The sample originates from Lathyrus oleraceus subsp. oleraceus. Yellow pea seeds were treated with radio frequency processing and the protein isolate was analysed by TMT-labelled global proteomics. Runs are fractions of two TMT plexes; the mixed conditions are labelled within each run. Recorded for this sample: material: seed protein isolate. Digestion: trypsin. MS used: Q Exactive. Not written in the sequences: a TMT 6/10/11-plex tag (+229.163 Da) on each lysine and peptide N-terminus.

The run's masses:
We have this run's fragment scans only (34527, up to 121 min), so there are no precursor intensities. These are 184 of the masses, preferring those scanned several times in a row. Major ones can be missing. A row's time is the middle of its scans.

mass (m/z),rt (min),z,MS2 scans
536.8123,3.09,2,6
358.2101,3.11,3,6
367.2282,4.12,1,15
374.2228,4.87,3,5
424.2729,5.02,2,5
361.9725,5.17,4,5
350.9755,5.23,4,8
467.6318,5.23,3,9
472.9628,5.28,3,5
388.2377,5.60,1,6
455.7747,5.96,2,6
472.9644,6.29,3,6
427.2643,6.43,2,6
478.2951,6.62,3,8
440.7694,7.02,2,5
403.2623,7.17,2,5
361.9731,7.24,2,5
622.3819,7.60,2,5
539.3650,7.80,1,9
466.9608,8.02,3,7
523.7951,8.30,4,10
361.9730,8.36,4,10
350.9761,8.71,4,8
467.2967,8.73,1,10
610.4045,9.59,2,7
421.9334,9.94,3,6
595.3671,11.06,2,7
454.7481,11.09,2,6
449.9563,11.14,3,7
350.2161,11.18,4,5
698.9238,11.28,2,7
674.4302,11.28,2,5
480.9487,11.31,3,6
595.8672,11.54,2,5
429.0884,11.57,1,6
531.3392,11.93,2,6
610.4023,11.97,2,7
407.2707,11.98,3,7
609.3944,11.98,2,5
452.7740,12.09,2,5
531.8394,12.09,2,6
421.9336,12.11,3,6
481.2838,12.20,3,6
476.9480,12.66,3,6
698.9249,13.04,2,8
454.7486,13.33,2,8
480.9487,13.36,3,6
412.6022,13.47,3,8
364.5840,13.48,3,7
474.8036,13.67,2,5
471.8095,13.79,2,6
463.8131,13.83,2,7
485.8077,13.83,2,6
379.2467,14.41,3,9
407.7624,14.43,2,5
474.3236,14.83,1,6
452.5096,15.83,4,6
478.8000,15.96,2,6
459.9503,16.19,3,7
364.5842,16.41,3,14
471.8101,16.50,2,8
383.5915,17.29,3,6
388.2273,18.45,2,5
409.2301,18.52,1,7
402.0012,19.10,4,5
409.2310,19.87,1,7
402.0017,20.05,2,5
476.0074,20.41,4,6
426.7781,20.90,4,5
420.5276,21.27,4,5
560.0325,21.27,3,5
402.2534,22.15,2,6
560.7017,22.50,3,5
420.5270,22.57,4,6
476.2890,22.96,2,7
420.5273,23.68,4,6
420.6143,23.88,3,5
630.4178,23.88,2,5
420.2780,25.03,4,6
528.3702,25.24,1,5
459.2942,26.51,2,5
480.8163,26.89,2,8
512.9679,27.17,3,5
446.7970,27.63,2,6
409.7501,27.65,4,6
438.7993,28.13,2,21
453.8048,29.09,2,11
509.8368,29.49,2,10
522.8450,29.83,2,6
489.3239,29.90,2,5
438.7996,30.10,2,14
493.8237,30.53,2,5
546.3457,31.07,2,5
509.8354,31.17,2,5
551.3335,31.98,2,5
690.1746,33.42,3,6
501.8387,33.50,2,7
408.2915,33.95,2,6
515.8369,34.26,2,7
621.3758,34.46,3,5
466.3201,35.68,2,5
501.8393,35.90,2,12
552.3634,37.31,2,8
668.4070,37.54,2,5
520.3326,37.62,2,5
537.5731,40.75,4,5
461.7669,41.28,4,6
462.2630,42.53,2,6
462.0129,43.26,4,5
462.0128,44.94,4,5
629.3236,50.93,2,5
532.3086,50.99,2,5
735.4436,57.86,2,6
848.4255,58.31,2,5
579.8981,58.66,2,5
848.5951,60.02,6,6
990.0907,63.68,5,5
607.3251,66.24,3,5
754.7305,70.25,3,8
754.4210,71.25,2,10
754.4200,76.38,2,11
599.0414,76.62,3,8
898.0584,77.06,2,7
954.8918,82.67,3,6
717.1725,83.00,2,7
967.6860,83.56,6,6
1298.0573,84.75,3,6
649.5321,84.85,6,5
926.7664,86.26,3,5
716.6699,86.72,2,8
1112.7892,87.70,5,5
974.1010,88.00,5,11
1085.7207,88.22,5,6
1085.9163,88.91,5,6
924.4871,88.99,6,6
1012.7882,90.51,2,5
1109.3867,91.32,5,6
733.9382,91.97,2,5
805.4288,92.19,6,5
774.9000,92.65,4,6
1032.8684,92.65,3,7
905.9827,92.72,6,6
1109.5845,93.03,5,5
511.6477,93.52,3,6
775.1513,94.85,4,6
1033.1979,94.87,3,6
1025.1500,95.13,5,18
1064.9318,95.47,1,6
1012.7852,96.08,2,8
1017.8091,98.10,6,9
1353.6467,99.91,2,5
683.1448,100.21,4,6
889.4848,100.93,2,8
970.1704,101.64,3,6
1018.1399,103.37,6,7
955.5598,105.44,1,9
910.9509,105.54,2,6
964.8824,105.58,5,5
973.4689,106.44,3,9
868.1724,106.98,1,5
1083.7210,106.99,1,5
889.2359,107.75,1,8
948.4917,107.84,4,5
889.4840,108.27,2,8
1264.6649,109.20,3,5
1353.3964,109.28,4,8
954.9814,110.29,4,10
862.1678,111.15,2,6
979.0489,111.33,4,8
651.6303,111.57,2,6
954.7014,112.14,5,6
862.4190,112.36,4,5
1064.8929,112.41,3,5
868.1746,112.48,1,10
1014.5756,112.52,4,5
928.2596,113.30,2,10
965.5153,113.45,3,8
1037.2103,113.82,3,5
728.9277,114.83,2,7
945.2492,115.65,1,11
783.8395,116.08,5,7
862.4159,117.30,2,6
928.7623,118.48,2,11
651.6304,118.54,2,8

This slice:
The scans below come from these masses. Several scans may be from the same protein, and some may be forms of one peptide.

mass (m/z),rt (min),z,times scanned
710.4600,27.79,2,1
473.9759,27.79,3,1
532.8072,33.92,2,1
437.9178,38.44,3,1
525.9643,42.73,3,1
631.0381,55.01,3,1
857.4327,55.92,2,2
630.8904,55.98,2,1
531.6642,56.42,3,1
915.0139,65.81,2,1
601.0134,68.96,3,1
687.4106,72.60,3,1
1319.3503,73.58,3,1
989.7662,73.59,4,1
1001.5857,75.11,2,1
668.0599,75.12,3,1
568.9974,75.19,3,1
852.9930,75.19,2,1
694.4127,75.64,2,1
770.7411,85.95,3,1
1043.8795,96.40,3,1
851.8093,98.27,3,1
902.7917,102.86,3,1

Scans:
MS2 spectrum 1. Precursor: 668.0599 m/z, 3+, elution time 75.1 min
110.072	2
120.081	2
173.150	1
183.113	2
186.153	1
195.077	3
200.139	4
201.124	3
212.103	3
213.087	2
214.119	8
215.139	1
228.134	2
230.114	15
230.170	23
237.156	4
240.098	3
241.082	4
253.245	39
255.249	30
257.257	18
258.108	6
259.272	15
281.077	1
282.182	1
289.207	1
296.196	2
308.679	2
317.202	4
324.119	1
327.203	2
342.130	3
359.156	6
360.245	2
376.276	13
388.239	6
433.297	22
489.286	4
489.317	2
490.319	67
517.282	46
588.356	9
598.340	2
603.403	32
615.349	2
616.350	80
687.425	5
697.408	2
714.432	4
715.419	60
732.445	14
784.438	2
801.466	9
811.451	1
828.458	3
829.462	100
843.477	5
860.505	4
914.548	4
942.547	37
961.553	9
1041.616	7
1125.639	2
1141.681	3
Best match: SAEVVNLVTQELGGK (prob. 0.99)
Source protein: lactoylglutathione lyase (KIW84_040171, A0A9D5AMM0)
Assigned peaks:
110.072	2	none
120.081	2	none
173.150	1	none
183.113	2	int. VT-H2O
186.153	1	none
195.077	3	none
200.139	4	int. NL-CO
201.124	3	int. VT
212.103	3	int. TQ-H2O
213.087	2	none
214.119	8	int. VN
215.139	1	none
228.134	2	int. NL
230.114	15	int. TQ
230.170	23	cleaved tag
237.156	4	none
240.098	3	int. QE-H2O
241.082	4	none
253.245	39	none
255.249	30	none
257.257	18	none
258.108	6	int. QE
259.272	15	none
281.077	1	none
282.182	1	none
289.207	1	a1
296.196	2	none
308.679	2	none
317.202	4	b1
324.119	1	none
327.203	2	int. VNL
342.130	3	none
359.156	6	int. TQE
360.245	2	a2
376.276	13	y1
388.239	6	b2
433.297	22	y2
489.286	4	a3
489.317	2	none
490.319	67	y3
517.282	46	b3
588.356	9	a4
598.340	2	b4-H2O
603.403	32	y4
615.349	2	none
616.350	80	b4
687.425	5	a5
697.408	2	b5-H2O
714.432	4	y5-H2O
715.419	60	b5
732.445	14	y5
784.438	2	none
801.466	9	a6
811.451	1	b6-H2O
828.458	3	none
829.462	100	b6
843.477	5	none
860.505	4	y6
914.548	4	a7
942.547	37	b7
961.553	9	y7
1041.616	7	b8
1125.639	2	b9-NH3
1141.681	3	none

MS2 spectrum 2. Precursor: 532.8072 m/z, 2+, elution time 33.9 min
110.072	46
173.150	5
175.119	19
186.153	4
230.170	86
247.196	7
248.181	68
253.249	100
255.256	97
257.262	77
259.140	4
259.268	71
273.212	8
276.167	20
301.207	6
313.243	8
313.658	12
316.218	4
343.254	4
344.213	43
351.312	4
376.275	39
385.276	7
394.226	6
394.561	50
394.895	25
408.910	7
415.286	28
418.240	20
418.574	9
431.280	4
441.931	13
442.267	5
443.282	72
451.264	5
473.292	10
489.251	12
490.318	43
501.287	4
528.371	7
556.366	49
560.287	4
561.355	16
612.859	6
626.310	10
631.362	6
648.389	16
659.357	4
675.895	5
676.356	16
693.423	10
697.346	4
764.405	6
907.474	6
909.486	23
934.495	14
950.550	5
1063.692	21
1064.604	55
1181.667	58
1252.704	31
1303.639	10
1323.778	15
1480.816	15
Best match: AFGGNITR (prob. 0.90)
Source protein: lactoylglutathione lyase (KIW84_040171, A0A9D5AMM0)
Assigned peaks:
110.072	46	none
173.150	5	none
175.119	19	y1
186.153	4	none
230.170	86	cleaved tag
247.196	7	none
248.181	68	none
253.249	100	none
255.256	97	none
257.262	77	none
259.140	4	y2-NH3
259.268	71	none
273.212	8	a1
276.167	20	y2
301.207	6	b1
313.243	8	none
313.658	12	none
316.218	4	none
343.254	4	none
344.213	43	none
351.312	4	none
376.275	39	none
385.276	7	none
394.226	6	none
394.561	50	none
394.895	25	none
408.910	7	none
415.286	28	none
418.240	20	none
418.574	9	none
431.280	4	none
441.931	13	none
442.267	5	none
443.282	72	none
451.264	5	none
473.292	10	none
489.251	12	none
490.318	43	none
501.287	4	none
528.371	7	none
556.366	49	none
560.287	4	none
561.355	16	none
612.859	6	none
626.310	10	none
631.362	6	none
648.389	16	none
659.357	4	none
675.895	5	none
676.356	16	b5
693.423	10	none
697.346	4	none
764.405	6	y7
907.474	6	none
909.486	23	none
934.495	14	none
950.550	5	none
1063.692	21	none
1064.604	55	p
1181.667	58	none
1252.704	31	none
1303.639	10	none
1323.778	15	none
1480.816	15	none

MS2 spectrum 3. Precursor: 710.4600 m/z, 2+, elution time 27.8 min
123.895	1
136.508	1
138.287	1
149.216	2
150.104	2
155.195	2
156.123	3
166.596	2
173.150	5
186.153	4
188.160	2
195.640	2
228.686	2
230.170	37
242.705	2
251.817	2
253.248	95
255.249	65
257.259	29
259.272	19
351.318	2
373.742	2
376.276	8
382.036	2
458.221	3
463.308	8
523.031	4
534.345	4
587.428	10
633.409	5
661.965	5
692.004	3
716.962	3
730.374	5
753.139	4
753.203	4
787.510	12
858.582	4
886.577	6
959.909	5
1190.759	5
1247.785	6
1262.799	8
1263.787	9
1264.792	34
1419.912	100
Best match: KAEVASK (prob. 0.90)
Source protein: Large ribosomal subunit protein eL24 (KIW84_031473, A0A9D5AXH1)
Assigned peaks:
123.895	1	none
136.508	1	none
138.287	1	none
149.216	2	none
150.104	2	none
155.195	2	none
156.123	3	none
166.596	2	none
173.150	5	none
186.153	4	none
188.160	2	none
195.640	2	none
228.686	2	none
230.170	37	cleaved tag
242.705	2	none
251.817	2	none
253.248	95	none
255.249	65	none
257.259	29	none
259.272	19	none
351.318	2	none
373.742	2	none
376.276	8	y1
382.036	2	none
458.221	3	none
463.308	8	y2
523.031	4	none
534.345	4	y3
587.428	10	b1
633.409	5	y4
661.965	5	none
692.004	3	none
716.962	3	none
730.374	5	none
753.139	4	none
753.203	4	none
787.510	12	b3
858.582	4	a4
886.577	6	b4
959.909	5	none
1190.759	5	none
1247.785	6	none
1262.799	8	none
1263.787	9	none
1264.792	34	none
1419.912	100	p

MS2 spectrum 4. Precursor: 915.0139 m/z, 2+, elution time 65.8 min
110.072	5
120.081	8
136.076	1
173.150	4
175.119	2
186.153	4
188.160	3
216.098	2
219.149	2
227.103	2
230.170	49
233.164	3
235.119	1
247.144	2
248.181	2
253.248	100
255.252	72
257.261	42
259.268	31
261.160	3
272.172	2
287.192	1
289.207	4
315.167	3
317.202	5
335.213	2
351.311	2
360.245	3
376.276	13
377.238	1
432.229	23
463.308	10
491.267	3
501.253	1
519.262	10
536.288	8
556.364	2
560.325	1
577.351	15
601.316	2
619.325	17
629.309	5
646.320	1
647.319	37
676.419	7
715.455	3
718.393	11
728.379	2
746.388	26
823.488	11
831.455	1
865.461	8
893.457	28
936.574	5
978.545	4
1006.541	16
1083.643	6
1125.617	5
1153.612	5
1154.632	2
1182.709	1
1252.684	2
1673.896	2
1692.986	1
Best match: SDSQVFLFVNSK (prob. 0.99)
Source protein: Large ribosomal subunit protein eL24 (KIW84_031473, A0A9D5AXH1)
Assigned peaks:
110.072	5	none
120.081	8	immonium F
136.076	1	none
173.150	4	none
175.119	2	none
186.153	4	none
188.160	3	none
216.098	2	none
219.149	2	none
227.103	2	none
230.170	49	cleaved tag
233.164	3	none
235.119	1	none
247.144	2	none
248.181	2	none
253.248	100	none
255.252	72	none
257.261	42	none
259.268	31	none
261.160	3	none
272.172	2	none
287.192	1	none
289.207	4	a1
315.167	3	int. SQV
317.202	5	b1
335.213	2	none
351.311	2	none
360.245	3	none
376.276	13	y1
377.238	1	none
432.229	23	b2
463.308	10	y2
491.267	3	a3
501.253	1	b3-H2O
519.262	10	b3
536.288	8	none
556.364	2	none
560.325	1	y3-NH3
577.351	15	y3
601.316	2	none
619.325	17	a4
629.309	5	b4-H2O
646.320	1	none
647.319	37	b4
676.419	7	y4
715.455	3	none
718.393	11	a5
728.379	2	b5-H2O
746.388	26	b5
823.488	11	y5
831.455	1	none
865.461	8	a6
893.457	28	b6
936.574	5	y6
978.545	4	a7
1006.541	16	b7
1083.643	6	y7
1125.617	5	a8
1153.612	5	b8
1154.632	2	none
1182.709	1	y8
1252.684	2	b9
1673.896	2	none
1692.986	1	none

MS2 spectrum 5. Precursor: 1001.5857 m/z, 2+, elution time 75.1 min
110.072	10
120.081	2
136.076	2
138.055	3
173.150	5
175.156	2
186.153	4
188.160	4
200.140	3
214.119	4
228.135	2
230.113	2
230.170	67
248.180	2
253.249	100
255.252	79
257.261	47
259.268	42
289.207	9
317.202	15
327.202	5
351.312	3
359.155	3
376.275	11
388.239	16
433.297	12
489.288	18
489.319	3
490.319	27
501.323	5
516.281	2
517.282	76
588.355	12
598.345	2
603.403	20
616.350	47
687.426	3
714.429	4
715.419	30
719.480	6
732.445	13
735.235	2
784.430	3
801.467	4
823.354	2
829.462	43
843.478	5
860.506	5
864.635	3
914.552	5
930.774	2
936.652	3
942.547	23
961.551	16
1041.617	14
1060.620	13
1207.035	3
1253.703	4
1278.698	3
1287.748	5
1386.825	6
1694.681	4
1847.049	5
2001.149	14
The same neutral mass as scan 1, at another charge and at about the same time. Shared peaks include that scan's b8, y1, y2, y3, y4, y5, y6 and y7.
Best match: SAEVVNLVTQELGGK (prob. 0.99)
Source protein: lactoylglutathione lyase (KIW84_040171, A0A9D5AMM0)
Assigned peaks:
110.072	10	none
120.081	2	none
136.076	2	none
138.055	3	none
173.150	5	none
175.156	2	none
186.153	4	none
188.160	4	none
200.140	3	int. NL-CO
214.119	4	int. VN
228.135	2	int. NL
230.113	2	int. TQ
230.170	67	cleaved tag
248.180	2	none
253.249	100	none
255.252	79	none
257.261	47	none
259.268	42	none
289.207	9	a1
317.202	15	b1
327.202	5	int. VNL
351.312	3	none
359.155	3	int. TQE
376.275	11	y1
388.239	16	b2
433.297	12	y2
489.288	18	a3
489.319	3	none
490.319	27	y3
501.323	5	none
516.281	2	none
517.282	76	b3
588.355	12	a4
598.345	2	b4-H2O
603.403	20	y4
616.350	47	b4
687.426	3	a5
714.429	4	y5-H2O
715.419	30	b5
719.480	6	none
732.445	13	y5
735.235	2	none
784.430	3	none
801.467	4	a6
823.354	2	none
829.462	43	b6
843.478	5	y14^2
860.506	5	y6
864.635	3	none
914.552	5	a7
930.774	2	none
936.652	3	none
942.547	23	b7
961.551	16	y7
1041.617	14	b8
1060.620	13	y8
1207.035	3	none
1253.703	4	b10-NH3
1278.698	3	none
1287.748	5	y10
1386.825	6	y11
1694.681	4	none
1847.049	5	none
2001.149	14	none

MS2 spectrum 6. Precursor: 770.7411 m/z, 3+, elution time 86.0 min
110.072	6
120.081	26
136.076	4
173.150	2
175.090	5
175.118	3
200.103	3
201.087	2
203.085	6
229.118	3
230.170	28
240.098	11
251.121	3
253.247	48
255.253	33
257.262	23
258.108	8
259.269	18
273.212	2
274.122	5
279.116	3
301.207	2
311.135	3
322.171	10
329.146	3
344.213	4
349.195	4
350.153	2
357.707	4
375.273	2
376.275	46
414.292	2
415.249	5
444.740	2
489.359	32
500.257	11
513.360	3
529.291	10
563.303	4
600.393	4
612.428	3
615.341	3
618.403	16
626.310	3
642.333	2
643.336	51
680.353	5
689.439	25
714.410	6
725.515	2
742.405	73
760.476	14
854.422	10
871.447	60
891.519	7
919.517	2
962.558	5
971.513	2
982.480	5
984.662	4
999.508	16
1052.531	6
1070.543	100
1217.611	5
Best match: NANNVEQAFMAMAAEIK (prob. 0.99)
Source protein: GTP-binding protein yptm2 (KIW84_042313, A0A9D4XCN5)
Assigned peaks:
110.072	6	none
120.081	26	immonium F
136.076	4	none
173.150	2	none
175.090	5	int. MA-CO
175.118	3	none
200.103	3	int. QA
201.087	2	int. AE
203.085	6	int. MA
229.118	3	int. VE
230.170	28	cleaved tag
240.098	11	int. EQ-H2O
251.121	3	int. FM-CO
253.247	48	none
255.253	33	none
257.262	23	none
258.108	8	int. EQ
259.269	18	none
273.212	2	none
274.122	5	int. AMA
279.116	3	int. FM
301.207	2	none
311.135	3	int. EQA-H2O
322.171	10	none
329.146	3	int. EQA
344.213	4	b1
349.195	4	none
350.153	2	int. AFM
357.707	4	none
375.273	2	none
376.275	46	y1
414.292	2	none
415.249	5	b2
444.740	2	none
489.359	32	y2
500.257	11	none
513.360	3	none
529.291	10	b3
563.303	4	none
600.393	4	y3-H2O
612.428	3	none
615.341	3	a4
618.403	16	y3
626.310	3	b4-NH3
642.333	2	none
643.336	51	b4
680.353	5	none
689.439	25	y4
714.410	6	a5
725.515	2	none
742.405	73	b5
760.476	14	y5
854.422	10	b6-NH3
871.447	60	b6
891.519	7	y6
919.517	2	none
962.558	5	y7
971.513	2	a7
982.480	5	b7-NH3
984.662	4	none
999.508	16	b7
1052.531	6	b8-H2O
1070.543	100	b8
1217.611	5	b9

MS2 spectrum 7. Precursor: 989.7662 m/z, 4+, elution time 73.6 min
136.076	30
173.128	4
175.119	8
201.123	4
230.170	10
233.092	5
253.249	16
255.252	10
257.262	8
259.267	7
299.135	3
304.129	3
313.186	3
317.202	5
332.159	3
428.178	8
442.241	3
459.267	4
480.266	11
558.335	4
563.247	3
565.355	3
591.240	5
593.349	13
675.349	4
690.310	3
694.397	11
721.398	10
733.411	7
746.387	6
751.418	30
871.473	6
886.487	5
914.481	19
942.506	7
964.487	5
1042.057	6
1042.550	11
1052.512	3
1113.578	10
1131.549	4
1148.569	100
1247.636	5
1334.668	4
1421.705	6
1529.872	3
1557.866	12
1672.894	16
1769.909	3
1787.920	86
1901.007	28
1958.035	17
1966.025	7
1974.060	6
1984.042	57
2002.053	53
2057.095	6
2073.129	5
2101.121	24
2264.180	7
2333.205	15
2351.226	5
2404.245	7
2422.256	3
Best match: SYITGYQASKDDITVYSALSSVPSNEYVNVAR (prob. 0.99)
Source protein: Translation elongation factor EF1B beta/delta subunit guanine nucleotide exchange domain-containing protein (KIW84_040318, A0A9D4X5T2)
Assigned peaks:
136.076	30	immonium Y
173.128	4	int. TV-CO
175.119	8	y1
201.123	4	int. TV
230.170	10	cleaved tag
233.092	5	none
253.249	16	none
255.252	10	none
257.262	8	none
259.267	7	none
299.135	3	int. PSN
304.129	3	none
313.186	3	int. VNV
317.202	5	b1
332.159	3	none
428.178	8	int. PSNE
442.241	3	y4-NH3
459.267	4	y4
480.266	11	b2
558.335	4	y5
563.247	3	none
565.355	3	a3
591.240	5	int. PSNEY
593.349	13	b3
675.349	4	int. SKDD
690.310	3	int. PSNEYV
694.397	11	b4
721.398	10	y6
733.411	7	b5-H2O
746.387	6	none
751.418	30	b5
871.473	6	none
886.487	5	a6
914.481	19	b6
942.506	7	none
964.487	5	y8
1042.057	6	b15-H2O^2
1042.550	11	b15-H2O^2 M+1
1052.512	3	none
1113.578	10	b8
1131.549	4	y10-NH3
1148.569	100	y10
1247.636	5	y11
1334.668	4	y12
1421.705	6	y13
1529.872	3	a10
1557.866	12	b10
1672.894	16	b11
1769.909	3	b12-H2O
1787.920	86	b12
1901.007	28	b13
1958.035	17	none
1966.025	7	none
1974.060	6	a14
1984.042	57	b14-H2O
2002.053	53	b14
2057.095	6	none
2073.129	5	a15
2101.121	24	b15
2264.180	7	b16
2333.205	15	b17-H2O
2351.226	5	b17
2404.245	7	b18-H2O
2422.256	3	b18

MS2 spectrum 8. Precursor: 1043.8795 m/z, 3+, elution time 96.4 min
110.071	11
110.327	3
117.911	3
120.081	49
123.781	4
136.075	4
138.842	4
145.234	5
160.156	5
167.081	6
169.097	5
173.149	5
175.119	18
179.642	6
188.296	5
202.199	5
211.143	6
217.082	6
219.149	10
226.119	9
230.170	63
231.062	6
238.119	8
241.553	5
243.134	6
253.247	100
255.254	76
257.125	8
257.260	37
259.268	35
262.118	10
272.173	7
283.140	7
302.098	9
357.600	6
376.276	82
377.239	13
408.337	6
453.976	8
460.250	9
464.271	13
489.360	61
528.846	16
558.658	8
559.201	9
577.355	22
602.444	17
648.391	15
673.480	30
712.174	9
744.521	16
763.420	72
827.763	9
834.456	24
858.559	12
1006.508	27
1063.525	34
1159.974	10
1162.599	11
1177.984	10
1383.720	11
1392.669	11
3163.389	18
Best match: FSLADAGDGVDDANFVFETANAAILK (prob. 0.99)
Source protein: leucine--tRNA ligase (KIW84_054755, A0A9D5AIW8)
Assigned peaks:
110.071	11	none
110.327	3	none
117.911	3	none
120.081	49	immonium F
123.781	4	none
136.075	4	none
138.842	4	none
145.234	5	none
160.156	5	none
167.081	6	none
169.097	5	none
173.149	5	none
175.119	18	none
179.642	6	none
188.296	5	none
202.199	5	none
211.143	6	none
217.082	6	none
219.149	10	none
226.119	9	none
230.170	63	cleaved tag
231.062	6	int. DD
238.119	8	none
241.553	5	none
243.134	6	none
253.247	100	none
255.254	76	none
257.125	8	int. ANA
257.260	37	none
259.268	35	none
262.118	10	int. NF
272.173	7	none
283.140	7	none
302.098	9	int. DDA
357.600	6	none
376.276	82	y1
377.239	13	b1
408.337	6	none
453.976	8	none
460.250	9	none
464.271	13	b2
489.360	61	y2
528.846	16	none
558.658	8	none
559.201	9	none
577.355	22	b3
602.444	17	y3
648.391	15	b4
673.480	30	y4
712.174	9	none
744.521	16	y5
763.420	72	b5
827.763	9	none
834.456	24	b6
858.559	12	y6
1006.508	27	b8
1063.525	34	b9
1159.974	10	none
1162.599	11	b10
1177.984	10	none
1383.720	11	none
1392.669	11	none
3163.389	18	none

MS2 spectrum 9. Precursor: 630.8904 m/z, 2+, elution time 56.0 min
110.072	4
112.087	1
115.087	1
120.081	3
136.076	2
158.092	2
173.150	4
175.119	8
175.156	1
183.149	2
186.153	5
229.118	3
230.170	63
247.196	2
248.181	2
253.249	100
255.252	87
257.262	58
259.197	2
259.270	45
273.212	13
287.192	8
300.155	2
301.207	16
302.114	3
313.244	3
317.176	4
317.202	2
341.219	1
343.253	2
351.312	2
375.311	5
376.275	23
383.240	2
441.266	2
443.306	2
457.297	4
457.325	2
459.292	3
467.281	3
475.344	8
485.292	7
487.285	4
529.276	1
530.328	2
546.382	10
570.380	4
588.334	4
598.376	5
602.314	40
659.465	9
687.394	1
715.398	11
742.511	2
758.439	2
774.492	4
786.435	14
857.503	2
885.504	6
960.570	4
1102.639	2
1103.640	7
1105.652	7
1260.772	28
Best match: AWDIAVK (prob. 0.99)
Source protein: peptidylprolyl isomerase (KIW84_021319, A0A9D4YC02)
Assigned peaks:
110.072	4	none
112.087	1	none
115.087	1	none
120.081	3	none
136.076	2	none
158.092	2	none
173.150	4	none
175.119	8	none
175.156	1	none
183.149	2	none
186.153	5	none
229.118	3	none
230.170	63	cleaved tag
247.196	2	none
248.181	2	none
253.249	100	none
255.252	87	none
257.262	58	none
259.197	2	none
259.270	45	none
273.212	13	a1
287.192	8	none
300.155	2	int. DIA
301.207	16	b1
302.114	3	none
313.244	3	none
317.176	4	none
317.202	2	none
341.219	1	none
343.253	2	none
351.312	2	none
375.311	5	none
376.275	23	y1
383.240	2	none
441.266	2	none
443.306	2	none
457.297	4	none
457.325	2	none
459.292	3	a2
467.281	3	none
475.344	8	y2
485.292	7	none
487.285	4	b2
529.276	1	none
530.328	2	none
546.382	10	y3
570.380	4	none
588.334	4	none
598.376	5	none
602.314	40	b3
659.465	9	y4
687.394	1	none
715.398	11	b4
742.511	2	none
758.439	2	a5
774.492	4	y5
786.435	14	b5
857.503	2	a6
885.504	6	b6
960.570	4	y6
1102.639	2	none
1103.640	7	none
1105.652	7	none
1260.772	28	p

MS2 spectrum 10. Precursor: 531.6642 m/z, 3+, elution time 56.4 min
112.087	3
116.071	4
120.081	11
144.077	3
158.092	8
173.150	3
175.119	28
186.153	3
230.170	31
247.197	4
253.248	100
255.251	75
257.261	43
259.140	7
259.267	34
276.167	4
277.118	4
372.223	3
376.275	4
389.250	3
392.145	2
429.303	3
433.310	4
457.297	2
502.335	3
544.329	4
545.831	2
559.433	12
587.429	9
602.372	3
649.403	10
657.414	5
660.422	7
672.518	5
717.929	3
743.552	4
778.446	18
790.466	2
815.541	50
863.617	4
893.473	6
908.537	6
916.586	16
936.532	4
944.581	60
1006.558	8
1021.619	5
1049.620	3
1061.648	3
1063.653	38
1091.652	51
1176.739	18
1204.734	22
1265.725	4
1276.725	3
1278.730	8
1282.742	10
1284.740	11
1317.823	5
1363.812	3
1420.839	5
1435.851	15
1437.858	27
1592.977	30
Best match: KLDEFLLTR (prob. 0.99)
Source protein: Translation elongation factor EF1B beta/delta subunit guanine nucleotide exchange domain-containing protein (KIW84_040318, A0A9D4X5T2)
Assigned peaks:
112.087	3	immonium R-NH3
116.071	4	none
120.081	11	immonium F
144.077	3	none
158.092	8	y1-NH3
173.150	3	none
175.119	28	y1
186.153	3	none
230.170	31	cleaved tag
247.197	4	none
253.248	100	none
255.251	75	none
257.261	43	none
259.140	7	y2-NH3
259.267	34	none
276.167	4	y2
277.118	4	none
372.223	3	y3-NH3
376.275	4	none
389.250	3	y3
392.145	2	int. DEF
429.303	3	none
433.310	4	none
457.297	2	none
502.335	3	y4
544.329	4	none
545.831	2	none
559.433	12	a1
587.429	9	b1
602.372	3	none
649.403	10	y5
657.414	5	none
660.422	7	none
672.518	5	a2
717.929	3	none
743.552	4	none
778.446	18	y6
790.466	2	none
815.541	50	b3
863.617	4	none
893.473	6	y7
908.537	6	none
916.586	16	a4
936.532	4	none
944.581	60	b4
1006.558	8	y8
1021.619	5	none
1049.620	3	none
1061.648	3	none
1063.653	38	a5
1091.652	51	b5
1176.739	18	a6
1204.734	22	b6
1265.725	4	none
1276.725	3	none
1278.730	8	none
1282.742	10	none
1284.740	11	none
1317.823	5	b7
1363.812	3	none
1420.839	5	none
1435.851	15	none
1437.858	27	none
1592.977	30	p

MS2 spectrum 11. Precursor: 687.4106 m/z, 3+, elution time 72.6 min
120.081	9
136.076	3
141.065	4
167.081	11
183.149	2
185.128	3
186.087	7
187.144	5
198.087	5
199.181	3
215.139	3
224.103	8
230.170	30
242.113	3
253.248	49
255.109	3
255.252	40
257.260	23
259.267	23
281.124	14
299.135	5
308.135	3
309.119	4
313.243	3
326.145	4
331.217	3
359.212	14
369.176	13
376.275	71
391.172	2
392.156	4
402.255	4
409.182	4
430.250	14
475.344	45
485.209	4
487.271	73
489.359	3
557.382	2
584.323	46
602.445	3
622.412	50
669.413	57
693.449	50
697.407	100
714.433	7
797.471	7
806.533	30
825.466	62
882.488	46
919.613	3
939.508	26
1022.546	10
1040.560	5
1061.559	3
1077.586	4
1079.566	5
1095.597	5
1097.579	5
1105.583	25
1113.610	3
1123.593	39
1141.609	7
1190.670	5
Best match: EAGPIQGGTTIIAFVK (prob. 0.99)
Source protein: lactoylglutathione lyase (KIW84_040171, A0A9D5AMM0)
Assigned peaks:
120.081	9	immonium F
136.076	3	none
141.065	4	none
167.081	11	none
183.149	2	none
185.128	3	int. IA
186.087	7	int. QG
187.144	5	int. TI-CO
198.087	5	none
199.181	3	none
215.139	3	int. TI
224.103	8	none
230.170	30	cleaved tag
242.113	3	none
253.248	49	none
255.109	3	none
255.252	40	none
257.260	23	none
259.267	23	none
281.124	14	none
299.135	5	none
308.135	3	none
309.119	4	none
313.243	3	none
326.145	4	none
331.217	3	a1
359.212	14	b1
369.176	13	none
376.275	71	y1
391.172	2	none
392.156	4	none
402.255	4	a2
409.182	4	none
430.250	14	b2
475.344	45	y2
485.209	4	none
487.271	73	b3
489.359	3	none
557.382	2	none
584.323	46	b4
602.445	3	none
622.412	50	y3
669.413	57	a5
693.449	50	y4
697.407	100	b5
714.433	7	none
797.471	7	a6
806.533	30	y5
825.466	62	b6
882.488	46	b7
919.613	3	y6
939.508	26	b8
1022.546	10	b9-H2O
1040.560	5	b9
1061.559	3	none
1077.586	4	none
1079.566	5	none
1095.597	5	none
1097.579	5	none
1105.583	25	none
1113.610	3	a10
1123.593	39	b10-H2O
1141.609	7	b10
1190.670	5	none

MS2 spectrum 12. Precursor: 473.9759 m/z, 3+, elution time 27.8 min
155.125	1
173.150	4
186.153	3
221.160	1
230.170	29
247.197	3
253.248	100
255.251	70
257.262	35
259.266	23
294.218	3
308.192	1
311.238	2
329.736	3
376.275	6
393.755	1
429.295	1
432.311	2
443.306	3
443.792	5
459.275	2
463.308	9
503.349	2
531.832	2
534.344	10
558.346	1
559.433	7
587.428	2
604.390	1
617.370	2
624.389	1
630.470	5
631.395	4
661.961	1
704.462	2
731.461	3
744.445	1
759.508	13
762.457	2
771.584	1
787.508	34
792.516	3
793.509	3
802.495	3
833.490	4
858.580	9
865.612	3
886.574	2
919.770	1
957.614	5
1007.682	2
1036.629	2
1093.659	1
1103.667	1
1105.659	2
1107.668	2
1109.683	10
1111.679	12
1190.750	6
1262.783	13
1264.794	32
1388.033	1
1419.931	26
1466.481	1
Same neutral mass as scan 3, in a different charge state and at about the same time. The peaks in common include that scan's b1, b3, b4, y1, y2 and y3.
Best match: KAEVASK (prob. 0.99)
Source protein: Large ribosomal subunit protein eL24 (KIW84_031473, A0A9D5AXH1)
Assigned peaks:
155.125	1	none
173.150	4	none
186.153	3	none
221.160	1	none
230.170	29	cleaved tag
247.197	3	none
253.248	100	none
255.251	70	none
257.262	35	none
259.266	23	none
294.218	3	b1^2
308.192	1	none
311.238	2	none
329.736	3	b2^2
376.275	6	y1
393.755	1	none
429.295	1	none
432.311	2	none
443.306	3	none
443.792	5	b4^2
459.275	2	none
463.308	9	y2
503.349	2	none
531.832	2	none
534.344	10	y3
558.346	1	none
559.433	7	a1
587.428	2	b1
604.390	1	none
617.370	2	none
624.389	1	none
630.470	5	a2
631.395	4	none
661.961	1	none
704.462	2	none
731.461	3	none
744.445	1	y5-H2O
759.508	13	a3
762.457	2	y5
771.584	1	none
787.508	34	b3
792.516	3	none
793.509	3	none
802.495	3	none
833.490	4	y6
858.580	9	a4
865.612	3	none
886.574	2	b4
919.770	1	none
957.614	5	b5
1007.682	2	none
1036.629	2	none
1093.659	1	none
1103.667	1	none
1105.659	2	none
1107.668	2	none
1109.683	10	none
1111.679	12	none
1190.750	6	none
1262.783	13	none
1264.794	32	none
1388.033	1	none
1419.931	26	none
1466.481	1	none

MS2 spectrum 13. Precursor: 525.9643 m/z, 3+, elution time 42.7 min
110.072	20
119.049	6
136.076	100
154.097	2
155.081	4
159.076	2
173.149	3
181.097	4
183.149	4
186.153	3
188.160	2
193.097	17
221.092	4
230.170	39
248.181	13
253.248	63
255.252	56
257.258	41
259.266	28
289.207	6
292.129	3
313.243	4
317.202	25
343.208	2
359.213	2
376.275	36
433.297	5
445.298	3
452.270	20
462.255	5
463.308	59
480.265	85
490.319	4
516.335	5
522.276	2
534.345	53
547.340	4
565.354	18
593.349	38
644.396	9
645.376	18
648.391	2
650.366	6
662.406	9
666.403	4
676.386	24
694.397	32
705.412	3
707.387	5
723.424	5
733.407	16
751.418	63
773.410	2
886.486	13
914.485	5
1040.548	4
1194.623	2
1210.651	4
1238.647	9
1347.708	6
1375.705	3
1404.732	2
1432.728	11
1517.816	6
Compared with scan 7, the neutral mass is about 2380.16 Da lighter. Shared peaks include scan 7's b1, b2, b3, b4, b5 and b6.
Best match: SYITGYQASK (prob. 0.99)
Source protein: Translation elongation factor EF1B beta/delta subunit guanine nucleotide exchange domain-containing protein (KIW84_040318, A0A9D4X5T2)
Assigned peaks:
110.072	20	none
119.049	6	none
136.076	100	immonium Y
154.097	2	none
155.081	4	none
159.076	2	int. TG
173.149	3	none
181.097	4	none
183.149	4	none
186.153	3	none
188.160	2	none
193.097	17	int. GY-CO
221.092	4	int. GY
230.170	39	cleaved tag
248.181	13	none
253.248	63	none
255.252	56	none
257.258	41	none
259.266	28	none
289.207	6	a1
292.129	3	int. YQ
313.243	4	none
317.202	25	b1
343.208	2	none
359.213	2	none
376.275	36	y1
433.297	5	none
445.298	3	y2-H2O
452.270	20	a2
462.255	5	b2-H2O
463.308	59	y2
480.265	85	b2
490.319	4	none
516.335	5	y3-H2O
522.276	2	none
534.345	53	y3
547.340	4	none
565.354	18	a3
593.349	38	b3
644.396	9	y4-H2O
645.376	18	y4-NH3
648.391	2	none
650.366	6	none
662.406	9	y4
666.403	4	a4
676.386	24	b4-H2O
694.397	32	b4
705.412	3	none
707.387	5	none
723.424	5	a5
733.407	16	b5-H2O
751.418	63	b5
773.410	2	none
886.486	13	a6
914.485	5	b6
1040.548	4	none
1194.623	2	none
1210.651	4	none
1238.647	9	none
1347.708	6	none
1375.705	3	none
1404.732	2	none
1432.728	11	none
1517.816	6	none

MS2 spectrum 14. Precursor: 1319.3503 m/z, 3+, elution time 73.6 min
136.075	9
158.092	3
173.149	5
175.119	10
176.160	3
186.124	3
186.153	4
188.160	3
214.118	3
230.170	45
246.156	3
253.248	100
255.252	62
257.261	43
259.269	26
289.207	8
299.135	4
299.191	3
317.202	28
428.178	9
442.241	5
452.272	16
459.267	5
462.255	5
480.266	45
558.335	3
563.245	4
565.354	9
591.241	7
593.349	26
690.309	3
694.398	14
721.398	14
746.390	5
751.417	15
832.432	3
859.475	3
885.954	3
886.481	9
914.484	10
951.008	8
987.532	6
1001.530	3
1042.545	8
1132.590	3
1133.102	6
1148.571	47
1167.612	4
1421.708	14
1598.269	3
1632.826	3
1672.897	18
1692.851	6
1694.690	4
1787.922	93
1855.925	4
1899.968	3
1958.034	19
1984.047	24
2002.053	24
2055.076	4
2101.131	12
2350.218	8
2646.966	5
The same neutral mass as scan 7, at another charge and at about the same time. Recurring here: that scan's b14, b15, y1, y4, y5, y6, y10 and y13.
Best match: SYITGYQASKDDITVYSALSSVPSNEYVNVAR (prob. 0.99)
Source protein: Translation elongation factor EF1B beta/delta subunit guanine nucleotide exchange domain-containing protein (KIW84_040318, A0A9D4X5T2)
Assigned peaks:
136.075	9	immonium Y
158.092	3	y1-NH3
173.149	5	none
175.119	10	y1
176.160	3	none
186.124	3	int. VN-CO
186.153	4	none
188.160	3	none
214.118	3	int. VN
230.170	45	cleaved tag
246.156	3	y2
253.248	100	none
255.252	62	none
257.261	43	none
259.269	26	none
289.207	8	a1
299.135	4	int. PSN
299.191	3	none
317.202	28	b1
428.178	9	int. PSNE
442.241	5	y4-NH3
452.272	16	a2
459.267	5	y4
462.255	5	b2-H2O
480.266	45	b2
558.335	3	y5
563.245	4	none
565.354	9	a3
591.241	7	int. PSNEY
593.349	26	b3
690.309	3	int. PSNEYV
694.398	14	b4
721.398	14	y6
746.390	5	none
751.417	15	b5
832.432	3	y7-H2O
859.475	3	none
885.954	3	b12-NH3^2
886.481	9	a6
914.484	10	b6
951.008	8	b13^2
987.532	6	none
1001.530	3	b14^2
1042.545	8	b7
1132.590	3	b16^2
1133.102	6	b16^2 M+1
1148.571	47	y10
1167.612	4	none
1421.708	14	y13
1598.269	3	none
1632.826	3	none
1672.897	18	b11
1692.851	6	y16
1694.690	4	none
1787.922	93	b12
1855.925	4	y17
1899.968	3	none
1958.034	19	none
1984.047	24	b14-H2O
2002.053	24	b14
2055.076	4	none
2101.131	12	b15
2350.218	8	none
2646.966	5	none

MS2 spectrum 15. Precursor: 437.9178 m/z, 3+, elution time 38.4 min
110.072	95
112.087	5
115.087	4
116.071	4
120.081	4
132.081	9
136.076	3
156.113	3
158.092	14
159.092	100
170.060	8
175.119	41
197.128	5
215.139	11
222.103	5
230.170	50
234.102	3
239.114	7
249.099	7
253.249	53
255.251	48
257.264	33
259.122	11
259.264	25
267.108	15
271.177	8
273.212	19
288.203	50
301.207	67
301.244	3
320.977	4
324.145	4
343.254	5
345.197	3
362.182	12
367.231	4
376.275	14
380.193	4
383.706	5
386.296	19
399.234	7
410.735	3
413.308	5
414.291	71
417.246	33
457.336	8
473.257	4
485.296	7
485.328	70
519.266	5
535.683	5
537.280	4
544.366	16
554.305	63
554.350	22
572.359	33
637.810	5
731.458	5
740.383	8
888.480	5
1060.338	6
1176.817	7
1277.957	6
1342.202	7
Best match: AIASWHEIR (prob. 0.99)
Source protein: Transportin-1 (KIW84_066257, A0A9D4WHM3)
Assigned peaks:
110.072	95	immonium H
112.087	5	immonium R-NH3
115.087	4	none
116.071	4	none
120.081	4	none
132.081	9	none
136.076	3	none
156.113	3	none
158.092	14	y1-NH3
159.092	100	immonium W
170.060	8	none
175.119	41	y1
197.128	5	none
215.139	11	none
222.103	5	none
230.170	50	cleaved tag
234.102	3	none
239.114	7	int. HE-CO
249.099	7	int. HE-H2O
253.249	53	none
255.251	48	none
257.264	33	none
259.122	11	none
259.264	25	none
267.108	15	int. HE
271.177	8	y2-NH3
273.212	19	a1
288.203	50	y2
301.207	67	b1
301.244	3	none
320.977	4	none
324.145	4	int. WH
343.254	5	none
345.197	3	none
362.182	12	y5-NH3^2
367.231	4	none
376.275	14	none
380.193	4	int. HEI
383.706	5	none
386.296	19	a2
399.234	7	y3-H2O
410.735	3	none
413.308	5	none
414.291	71	b2
417.246	33	y3
457.336	8	a3
473.257	4	none
485.296	7	none
485.328	70	b3
519.266	5	none
535.683	5	none
537.280	4	y4-NH3
544.366	16	a4
554.305	63	y4
554.350	22	b4-H2O
572.359	33	b4
637.810	5	none
731.458	5	none
740.383	8	y5
888.480	5	none
1060.338	6	none
1176.817	7	none
1277.957	6	none
1342.202	7	none

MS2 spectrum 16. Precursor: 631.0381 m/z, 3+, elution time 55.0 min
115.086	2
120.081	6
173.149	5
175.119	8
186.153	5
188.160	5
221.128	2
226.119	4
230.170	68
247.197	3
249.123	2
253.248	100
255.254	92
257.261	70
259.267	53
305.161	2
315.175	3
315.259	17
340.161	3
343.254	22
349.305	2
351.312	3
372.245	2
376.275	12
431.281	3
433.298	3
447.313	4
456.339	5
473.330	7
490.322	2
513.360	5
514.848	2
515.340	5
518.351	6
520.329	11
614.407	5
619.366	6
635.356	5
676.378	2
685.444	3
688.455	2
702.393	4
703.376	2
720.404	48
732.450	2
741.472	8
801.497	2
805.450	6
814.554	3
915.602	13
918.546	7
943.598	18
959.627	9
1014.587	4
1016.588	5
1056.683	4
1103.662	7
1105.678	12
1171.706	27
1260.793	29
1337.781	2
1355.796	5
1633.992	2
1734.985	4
Best match: IKNEIDPSLTFR (prob. 0.99)
Source protein: Succinate dehydrogenase [ubiquinone] iron-sulfur subunit, mitochondrial (KIW84_035142, A0A9D4Y0G3)
Assigned peaks:
115.086	2	none
120.081	6	immonium F
173.149	5	none
175.119	8	y1
186.153	5	none
188.160	5	none
221.128	2	none
226.119	4	none
230.170	68	cleaved tag
247.197	3	none
249.123	2	none
253.248	100	none
255.254	92	none
257.261	70	none
259.267	53	none
305.161	2	y2-NH3
315.175	3	none
315.259	17	a1
340.161	3	none
343.254	22	b1
349.305	2	none
351.312	3	none
372.245	2	none
376.275	12	none
431.281	3	none
433.298	3	none
447.313	4	none
456.339	5	none
473.330	7	none
490.322	2	none
513.360	5	none
514.848	2	none
515.340	5	none
518.351	6	none
520.329	11	b5-NH3^2
614.407	5	none
619.366	6	none
635.356	5	none
676.378	2	none
685.444	3	none
688.455	2	none
702.393	4	y6-H2O
703.376	2	y6-NH3
720.404	48	y6
732.450	2	none
741.472	8	none
801.497	2	none
805.450	6	none
814.554	3	b3
915.602	13	a4
918.546	7	none
943.598	18	b4
959.627	9	none
1014.587	4	none
1016.588	5	none
1056.683	4	b5
1103.662	7	none
1105.678	12	none
1171.706	27	b6
1260.793	29	none
1337.781	2	b8-H2O
1355.796	5	b8
1633.992	2	none
1734.985	4	none
Probable second peptide in the scan: LLGLDSGK, charge 2, m/z 630.90; its peaks: 376.275 (y1), 433.298 (y2), 456.339 (b2), 513.360 (b3), 635.356 (y4), 741.472 (b5), 918.546 (y7)

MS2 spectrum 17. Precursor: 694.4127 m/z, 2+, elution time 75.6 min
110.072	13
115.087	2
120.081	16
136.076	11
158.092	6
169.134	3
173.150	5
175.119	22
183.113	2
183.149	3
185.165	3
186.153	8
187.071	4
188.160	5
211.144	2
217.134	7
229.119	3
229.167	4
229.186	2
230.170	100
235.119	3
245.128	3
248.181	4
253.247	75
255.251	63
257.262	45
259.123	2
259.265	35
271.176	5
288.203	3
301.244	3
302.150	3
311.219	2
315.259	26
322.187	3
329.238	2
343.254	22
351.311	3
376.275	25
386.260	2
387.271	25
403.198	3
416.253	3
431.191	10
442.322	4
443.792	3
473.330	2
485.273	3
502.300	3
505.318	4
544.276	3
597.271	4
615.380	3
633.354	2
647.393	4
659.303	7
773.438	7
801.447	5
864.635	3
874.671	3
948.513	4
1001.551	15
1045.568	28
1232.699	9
Best match: LPFGEIDVLR (prob. 0.99)
Source protein: leucine--tRNA ligase (KIW84_054755, A0A9D5AIW8)
Assigned peaks:
110.072	13	none
115.087	2	none
120.081	16	immonium F
136.076	11	none
158.092	6	y1-NH3
169.134	3	none
173.150	5	none
175.119	22	y1
183.113	2	none
183.149	3	none
185.165	3	none
186.153	8	none
187.071	4	none
188.160	5	none
211.144	2	none
217.134	7	none
229.119	3	none
229.167	4	none
229.186	2	none
230.170	100	cleaved tag
235.119	3	none
245.128	3	none
248.181	4	none
253.247	75	none
255.251	63	none
257.262	45	none
259.123	2	none
259.265	35	none
271.176	5	y2-NH3
288.203	3	y2
301.244	3	none
302.150	3	int. PFG
311.219	2	none
315.259	26	a1
322.187	3	none
329.238	2	none
343.254	22	b1
351.311	3	none
376.275	25	none
386.260	2	none
387.271	25	y3
403.198	3	none
416.253	3	none
431.191	10	int. PFGE
442.322	4	none
443.792	3	none
473.330	2	none
485.273	3	y4-NH3
502.300	3	y4
505.318	4	none
544.276	3	int. PFGEI
597.271	4	none
615.380	3	y5
633.354	2	none
647.393	4	none
659.303	7	int. PFGEID
773.438	7	b5
801.447	5	y7
864.635	3	none
874.671	3	none
948.513	4	y8
1001.551	15	b7
1045.568	28	y9
1232.699	9	none

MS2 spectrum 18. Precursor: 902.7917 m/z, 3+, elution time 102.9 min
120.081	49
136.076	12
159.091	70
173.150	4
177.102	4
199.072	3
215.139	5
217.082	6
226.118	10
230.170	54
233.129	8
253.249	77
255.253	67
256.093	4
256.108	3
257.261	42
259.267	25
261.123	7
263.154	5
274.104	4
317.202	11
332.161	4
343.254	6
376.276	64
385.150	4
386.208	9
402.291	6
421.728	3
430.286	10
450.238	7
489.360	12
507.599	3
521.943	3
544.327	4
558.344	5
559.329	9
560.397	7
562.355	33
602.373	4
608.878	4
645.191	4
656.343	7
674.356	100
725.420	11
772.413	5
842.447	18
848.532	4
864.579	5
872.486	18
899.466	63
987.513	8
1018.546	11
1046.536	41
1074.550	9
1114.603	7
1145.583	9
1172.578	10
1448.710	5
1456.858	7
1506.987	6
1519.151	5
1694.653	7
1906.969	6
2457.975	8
Best match: SIEDPAGFWSEIASDFYWK (prob. 0.99)
Source protein: acetate--CoA ligase (KIW84_033054, A0A9D4Y095)
Assigned peaks:
120.081	49	immonium F
136.076	12	immonium Y
159.091	70	immonium W
173.150	4	none
177.102	4	none
199.072	3	int. SE-H2O
215.139	5	none
217.082	6	int. SE
226.118	10	int. PAG
230.170	54	cleaved tag
233.129	8	none
253.249	77	none
255.253	67	none
256.093	4	int. ASD-H2O
256.108	3	none
257.261	42	none
259.267	25	none
261.123	7	none
263.154	5	none
274.104	4	int. ASD
317.202	11	b1
332.161	4	none
343.254	6	none
376.276	64	y1
385.150	4	none
386.208	9	none
402.291	6	a2
421.728	3	none
430.286	10	b2
450.238	7	none
489.360	12	none
507.599	3	none
521.943	3	none
544.327	4	none
558.344	5	none
559.329	9	b3
560.397	7	none
562.355	33	y2
602.373	4	none
608.878	4	none
645.191	4	none
656.343	7	b4-H2O
674.356	100	b4
725.420	11	y3
772.413	5	none
842.447	18	b6
848.532	4	none
864.579	5	none
872.486	18	y4
899.466	63	b7
987.513	8	y5
1018.546	11	a8
1046.536	41	b8
1074.550	9	y6
1114.603	7	none
1145.583	9	y7
1172.578	10	none
1448.710	5	none
1456.858	7	none
1506.987	6	none
1519.151	5	none
1694.653	7	none
1906.969	6	none
2457.975	8	none

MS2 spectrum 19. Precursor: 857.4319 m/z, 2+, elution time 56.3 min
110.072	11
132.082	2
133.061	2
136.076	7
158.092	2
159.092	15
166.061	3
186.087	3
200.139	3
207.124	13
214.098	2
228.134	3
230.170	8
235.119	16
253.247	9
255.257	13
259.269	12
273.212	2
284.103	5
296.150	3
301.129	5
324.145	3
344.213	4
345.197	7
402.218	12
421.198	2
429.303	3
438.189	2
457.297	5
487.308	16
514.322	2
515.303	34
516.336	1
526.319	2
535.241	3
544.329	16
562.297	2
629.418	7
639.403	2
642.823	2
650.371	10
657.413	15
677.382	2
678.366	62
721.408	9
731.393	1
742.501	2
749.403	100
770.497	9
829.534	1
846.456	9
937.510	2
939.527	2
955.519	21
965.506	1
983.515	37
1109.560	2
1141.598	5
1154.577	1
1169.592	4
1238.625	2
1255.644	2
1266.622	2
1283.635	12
Best match: no confident match

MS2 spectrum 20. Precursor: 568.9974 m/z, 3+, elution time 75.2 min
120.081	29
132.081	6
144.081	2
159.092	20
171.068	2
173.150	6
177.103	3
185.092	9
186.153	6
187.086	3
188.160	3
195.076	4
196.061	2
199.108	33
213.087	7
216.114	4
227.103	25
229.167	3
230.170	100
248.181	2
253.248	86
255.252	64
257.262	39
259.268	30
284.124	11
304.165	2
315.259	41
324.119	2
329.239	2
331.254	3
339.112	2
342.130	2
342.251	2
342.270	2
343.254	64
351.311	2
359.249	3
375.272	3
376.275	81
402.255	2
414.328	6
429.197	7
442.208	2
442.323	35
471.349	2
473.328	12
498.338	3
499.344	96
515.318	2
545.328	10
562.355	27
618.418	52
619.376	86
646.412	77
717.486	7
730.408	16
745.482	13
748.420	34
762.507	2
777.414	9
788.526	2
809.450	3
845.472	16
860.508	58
Best match: IVGFVDPEGWK (prob. 0.99)
Source protein: lactoylglutathione lyase (KIW84_040171, A0A9D5AMM0)
Assigned peaks:
120.081	29	immonium F
132.081	6	none
144.081	2	none
159.092	20	immonium W
171.068	2	none
173.150	6	none
177.103	3	none
185.092	9	int. DP-CO
186.153	6	none
187.086	3	none
188.160	3	none
195.076	4	none
196.061	2	none
199.108	33	int. PE-CO
213.087	7	int. DP
216.114	4	none
227.103	25	int. PE
229.167	3	none
230.170	100	cleaved tag
248.181	2	none
253.248	86	none
255.252	64	none
257.262	39	none
259.268	30	none
284.124	11	int. PEG
304.165	2	int. VGF
315.259	41	a1
324.119	2	int. DPE-H2O
329.239	2	none
331.254	3	none
339.112	2	none
342.130	2	int. DPE
342.251	2	none
342.270	2	none
343.254	64	b1
351.311	2	none
359.249	3	y1-NH3
375.272	3	none
376.275	81	y1
402.255	2	none
414.328	6	a2
429.197	7	none
442.208	2	none
442.323	35	b2
471.349	2	a3
473.328	12	none
498.338	3	none
499.344	96	b3
515.318	2	none
545.328	10	y2-NH3
562.355	27	y2
618.418	52	a4
619.376	86	y3
646.412	77	b4
717.486	7	a5
730.408	16	y4-H2O
745.482	13	b5
748.420	34	y4
762.507	2	none
777.414	9	none
788.526	2	none
809.450	3	none
845.472	16	y5
860.508	58	b6

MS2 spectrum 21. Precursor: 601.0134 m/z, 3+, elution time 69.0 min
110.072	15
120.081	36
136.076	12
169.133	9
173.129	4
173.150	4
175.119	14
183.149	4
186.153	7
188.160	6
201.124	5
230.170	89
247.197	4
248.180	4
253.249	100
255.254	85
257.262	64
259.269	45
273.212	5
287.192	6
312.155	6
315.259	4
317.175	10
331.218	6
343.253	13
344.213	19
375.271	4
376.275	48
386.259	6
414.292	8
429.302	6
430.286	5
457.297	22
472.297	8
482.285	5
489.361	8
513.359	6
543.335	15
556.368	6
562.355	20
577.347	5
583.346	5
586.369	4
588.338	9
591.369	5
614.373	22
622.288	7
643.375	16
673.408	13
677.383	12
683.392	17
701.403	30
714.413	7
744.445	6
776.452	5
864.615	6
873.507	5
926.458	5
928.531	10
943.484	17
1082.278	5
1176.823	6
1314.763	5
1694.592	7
Best match: LEAASINPVDWK (prob. 0.99)
Source protein: Enoyl reductase (ER) domain-containing protein (KIW84_074707, A0A9D5A093)
Assigned peaks:
110.072	15	none
120.081	36	none
136.076	12	none
169.133	9	none
173.129	4	none
173.150	4	none
175.119	14	none
183.149	4	none
186.153	7	none
188.160	6	none
201.124	5	none
230.170	89	cleaved tag
247.197	4	none
248.180	4	none
253.249	100	none
255.254	85	none
257.262	64	none
259.269	45	none
273.212	5	none
287.192	6	none
312.155	6	int. PVD
315.259	4	a1
317.175	10	none
331.218	6	none
343.253	13	b1
344.213	19	none
375.271	4	none
376.275	48	y1
386.259	6	none
414.292	8	none
429.302	6	none
430.286	5	none
457.297	22	none
472.297	8	b2
482.285	5	none
489.361	8	none
513.359	6	none
543.335	15	b3
556.368	6	none
562.355	20	y2
577.347	5	none
583.346	5	none
586.369	4	none
588.338	9	none
591.369	5	none
614.373	22	b4
622.288	7	none
643.375	16	none
673.408	13	a5
677.383	12	y3
683.392	17	b5-H2O
701.403	30	b5
714.413	7	none
744.445	6	none
776.452	5	y4
864.615	6	none
873.507	5	y5
926.458	5	none
928.531	10	b7
943.484	17	none
1082.278	5	none
1176.823	6	none
1314.763	5	none
1694.592	7	none

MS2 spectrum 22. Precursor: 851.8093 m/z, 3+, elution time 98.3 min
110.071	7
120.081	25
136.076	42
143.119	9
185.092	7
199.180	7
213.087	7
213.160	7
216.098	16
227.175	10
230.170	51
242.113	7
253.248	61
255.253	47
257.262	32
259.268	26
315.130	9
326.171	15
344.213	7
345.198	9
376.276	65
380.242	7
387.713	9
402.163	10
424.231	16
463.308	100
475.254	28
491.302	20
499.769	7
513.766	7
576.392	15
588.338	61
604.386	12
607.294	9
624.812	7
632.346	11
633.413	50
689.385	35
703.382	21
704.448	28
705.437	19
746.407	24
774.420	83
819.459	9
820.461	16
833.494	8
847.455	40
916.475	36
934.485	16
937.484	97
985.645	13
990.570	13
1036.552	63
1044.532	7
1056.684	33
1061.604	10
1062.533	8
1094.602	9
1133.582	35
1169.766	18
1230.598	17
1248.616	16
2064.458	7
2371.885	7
Best match: TVSDAAYVLETIAGIDTLDK (prob. 0.99)
Source protein: Amidase domain-containing protein (KIW84_071938, A0A9D4VKD1)
Assigned peaks:
110.071	7	none
120.081	25	none
136.076	42	immonium Y
143.119	9	none
185.092	7	none
199.180	7	none
213.087	7	none
213.160	7	none
216.098	16	none
227.175	10	none
230.170	51	cleaved tag
242.113	7	none
253.248	61	none
255.253	47	none
257.262	32	none
259.268	26	none
315.130	9	none
326.171	15	none
344.213	7	y4-H2O^2
345.198	9	none
376.276	65	y1
380.242	7	none
387.713	9	none
402.163	10	none
424.231	16	none
463.308	100	none
475.254	28	none
491.302	20	y2
499.769	7	none
513.766	7	none
576.392	15	none
588.338	61	none
604.386	12	y3
607.294	9	none
624.812	7	none
632.346	11	b4
633.413	50	none
689.385	35	none
703.382	21	b5
704.448	28	none
705.437	19	y4
746.407	24	none
774.420	83	b6
819.459	9	none
820.461	16	y5
833.494	8	none
847.455	40	none
916.475	36	none
934.485	16	none
937.484	97	b7
985.645	13	none
990.570	13	y7
1036.552	63	b8
1044.532	7	none
1056.684	33	none
1061.604	10	y8
1062.533	8	none
1094.602	9	none
1133.582	35	none
1169.766	18	none
1230.598	17	none
1248.616	16	none
2064.458	7	none
2371.885	7	none

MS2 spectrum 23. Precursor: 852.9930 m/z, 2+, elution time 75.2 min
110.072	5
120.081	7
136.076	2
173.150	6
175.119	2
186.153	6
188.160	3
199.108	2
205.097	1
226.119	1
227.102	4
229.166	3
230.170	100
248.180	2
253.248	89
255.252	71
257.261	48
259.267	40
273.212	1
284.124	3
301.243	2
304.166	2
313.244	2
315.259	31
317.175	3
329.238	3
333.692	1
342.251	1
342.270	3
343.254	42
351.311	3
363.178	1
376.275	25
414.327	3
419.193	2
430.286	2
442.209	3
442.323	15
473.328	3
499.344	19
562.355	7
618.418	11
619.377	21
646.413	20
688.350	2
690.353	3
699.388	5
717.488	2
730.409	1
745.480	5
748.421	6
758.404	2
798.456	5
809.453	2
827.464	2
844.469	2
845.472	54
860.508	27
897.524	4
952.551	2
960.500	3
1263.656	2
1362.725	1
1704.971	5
The same neutral mass as scan 20, in a different charge state and at about the same time. The peaks in common include that scan's b4, b5, b6, y1, y2, y3, y4 and y5.
Best match: IVGFVDPEGWK (prob. 0.99)
Source protein: lactoylglutathione lyase (KIW84_040171, A0A9D5AMM0)
Assigned peaks:
110.072	5	none
120.081	7	immonium F
136.076	2	none
173.150	6	none
175.119	2	none
186.153	6	none
188.160	3	none
199.108	2	none
205.097	1	none
226.119	1	none
227.102	4	none
229.166	3	none
230.170	100	cleaved tag
248.180	2	none
253.248	89	none
255.252	71	none
257.261	48	none
259.267	40	none
273.212	1	none
284.124	3	int. PEG
301.243	2	none
304.166	2	int. VGF
313.244	2	none
315.259	31	a1
317.175	3	none
329.238	3	none
333.692	1	none
342.251	1	none
342.270	3	none
343.254	42	b1
351.311	3	none
363.178	1	none
376.275	25	y1
414.327	3	a2
419.193	2	int. GFVD
430.286	2	none
442.209	3	none
442.323	15	b2
473.328	3	none
499.344	19	b3
562.355	7	y2
618.418	11	a4
619.377	21	y3
646.413	20	b4
688.350	2	none
690.353	3	none
699.388	5	none
717.488	2	a5
730.409	1	y4-H2O
745.480	5	b5
748.421	6	y4
758.404	2	none
798.456	5	none
809.453	2	none
827.464	2	y5-H2O
844.469	2	p-NH3^2
845.472	54	y5
860.508	27	b6
897.524	4	none
952.551	2	none
960.500	3	y6
1263.656	2	y9
1362.725	1	y10
1704.971	5	p

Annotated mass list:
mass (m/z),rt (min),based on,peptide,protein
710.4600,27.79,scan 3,KAEVASK,Large ribosomal subunit protein eL24 (A0A9D5AXH1)
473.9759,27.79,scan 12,KAEVASK,Large ribosomal subunit protein eL24 (A0A9D5AXH1)
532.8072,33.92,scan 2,AFGGNITR,lactoylglutathione lyase (A0A9D5AMM0)
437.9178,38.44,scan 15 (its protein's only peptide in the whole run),AIASWHEIR,Transportin-1 (A0A9D4WHM3) (rests on one peptide)
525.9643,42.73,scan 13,SYITGYQASK,Translation elongation factor EF1B beta/delta subunit guanine nucleotide exchange domain-containing protein (A0A9D4X5T2)
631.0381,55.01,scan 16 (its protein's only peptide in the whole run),IKNEIDPSLTFR,"Succinate dehydrogenase [ubiquinone] iron-sulfur subunit, mitochondrial (A0A9D4Y0G3) (rests on one peptide)"
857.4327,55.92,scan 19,unassigned,-
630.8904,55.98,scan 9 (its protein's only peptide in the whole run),AWDIAVK,peptidylprolyl isomerase (A0A9D4YC02) (rests on one peptide)
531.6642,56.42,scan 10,KLDEFLLTR,Translation elongation factor EF1B beta/delta subunit guanine nucleotide exchange domain-containing protein (A0A9D4X5T2)
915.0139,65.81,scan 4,SDSQVFLFVNSK,Large ribosomal subunit protein eL24 (A0A9D5AXH1)
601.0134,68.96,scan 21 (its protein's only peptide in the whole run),LEAASINPVDWK,Enoyl reductase (ER) domain-containing protein (A0A9D5A093) (rests on one peptide)
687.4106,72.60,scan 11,EAGPIQGGTTIIAFVK,lactoylglutathione lyase (A0A9D5AMM0)
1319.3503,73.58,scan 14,SYITGYQASKDDITVYSALSSVPSNEYVNVAR,Translation elongation factor EF1B beta/delta subunit guanine nucleotide exchange domain-containing protein (A0A9D4X5T2)
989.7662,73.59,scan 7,SYITGYQASKDDITVYSALSSVPSNEYVNVAR,Translation elongation factor EF1B beta/delta subunit guanine nucleotide exchange domain-containing protein (A0A9D4X5T2)
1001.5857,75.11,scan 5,SAEVVNLVTQELGGK,lactoylglutathione lyase (A0A9D5AMM0)
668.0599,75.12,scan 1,SAEVVNLVTQELGGK,lactoylglutathione lyase (A0A9D5AMM0)
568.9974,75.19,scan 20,IVGFVDPEGWK,lactoylglutathione lyase (A0A9D5AMM0)
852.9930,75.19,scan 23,IVGFVDPEGWK,lactoylglutathione lyase (A0A9D5AMM0)
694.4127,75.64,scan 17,LPFGEIDVLR,leucine--tRNA ligase (A0A9D5AIW8)
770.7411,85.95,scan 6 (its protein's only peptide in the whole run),NANNVEQAFMAMAAEIK,GTP-binding protein yptm2 (A0A9D4XCN5) (rests on one peptide)
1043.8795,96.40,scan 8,FSLADAGDGVDDANFVFETANAAILK,leucine--tRNA ligase (A0A9D5AIW8)
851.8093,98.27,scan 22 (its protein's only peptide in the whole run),TVSDAAYVLETIAGIDTLDK,Amidase domain-containing protein (A0A9D4VKD1) (rests on one peptide)
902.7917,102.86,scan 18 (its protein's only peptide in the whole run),SIEDPAGFWSEIASDFYWK,acetate--CoA ligase (A0A9D4Y095) (rests on one peptide)

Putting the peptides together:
- Scans 1, 2, 5, 11, 20 and 23: 4 peptides of lactoylglutathione lyase (KIW84_040171, A0A9D5AMM0). These scans cover residues 105-128, 229-243 and 258-268 of its 282 residues.
- Scans 3, 4 and 12: 2 peptides of Large ribosomal subunit protein eL24 (KIW84_031473, A0A9D5AXH1). These scans cover residues 26-37 and 130-136 of its 163 residues.
- Scans 7, 10, 13 and 14: 3 peptides of Translation elongation factor EF1B beta/delta subunit guanine nucleotide exchange domain-containing protein (KIW84_040318, A0A9D4X5T2). These scans cover residues 16-56 of its 233 residues.
- Scans 8 and 17: 2 peptides of leucine--tRNA ligase (KIW84_054755, A0A9D5AIW8). These scans cover residues 772-797 and 1054-1063 of its 1121 residues.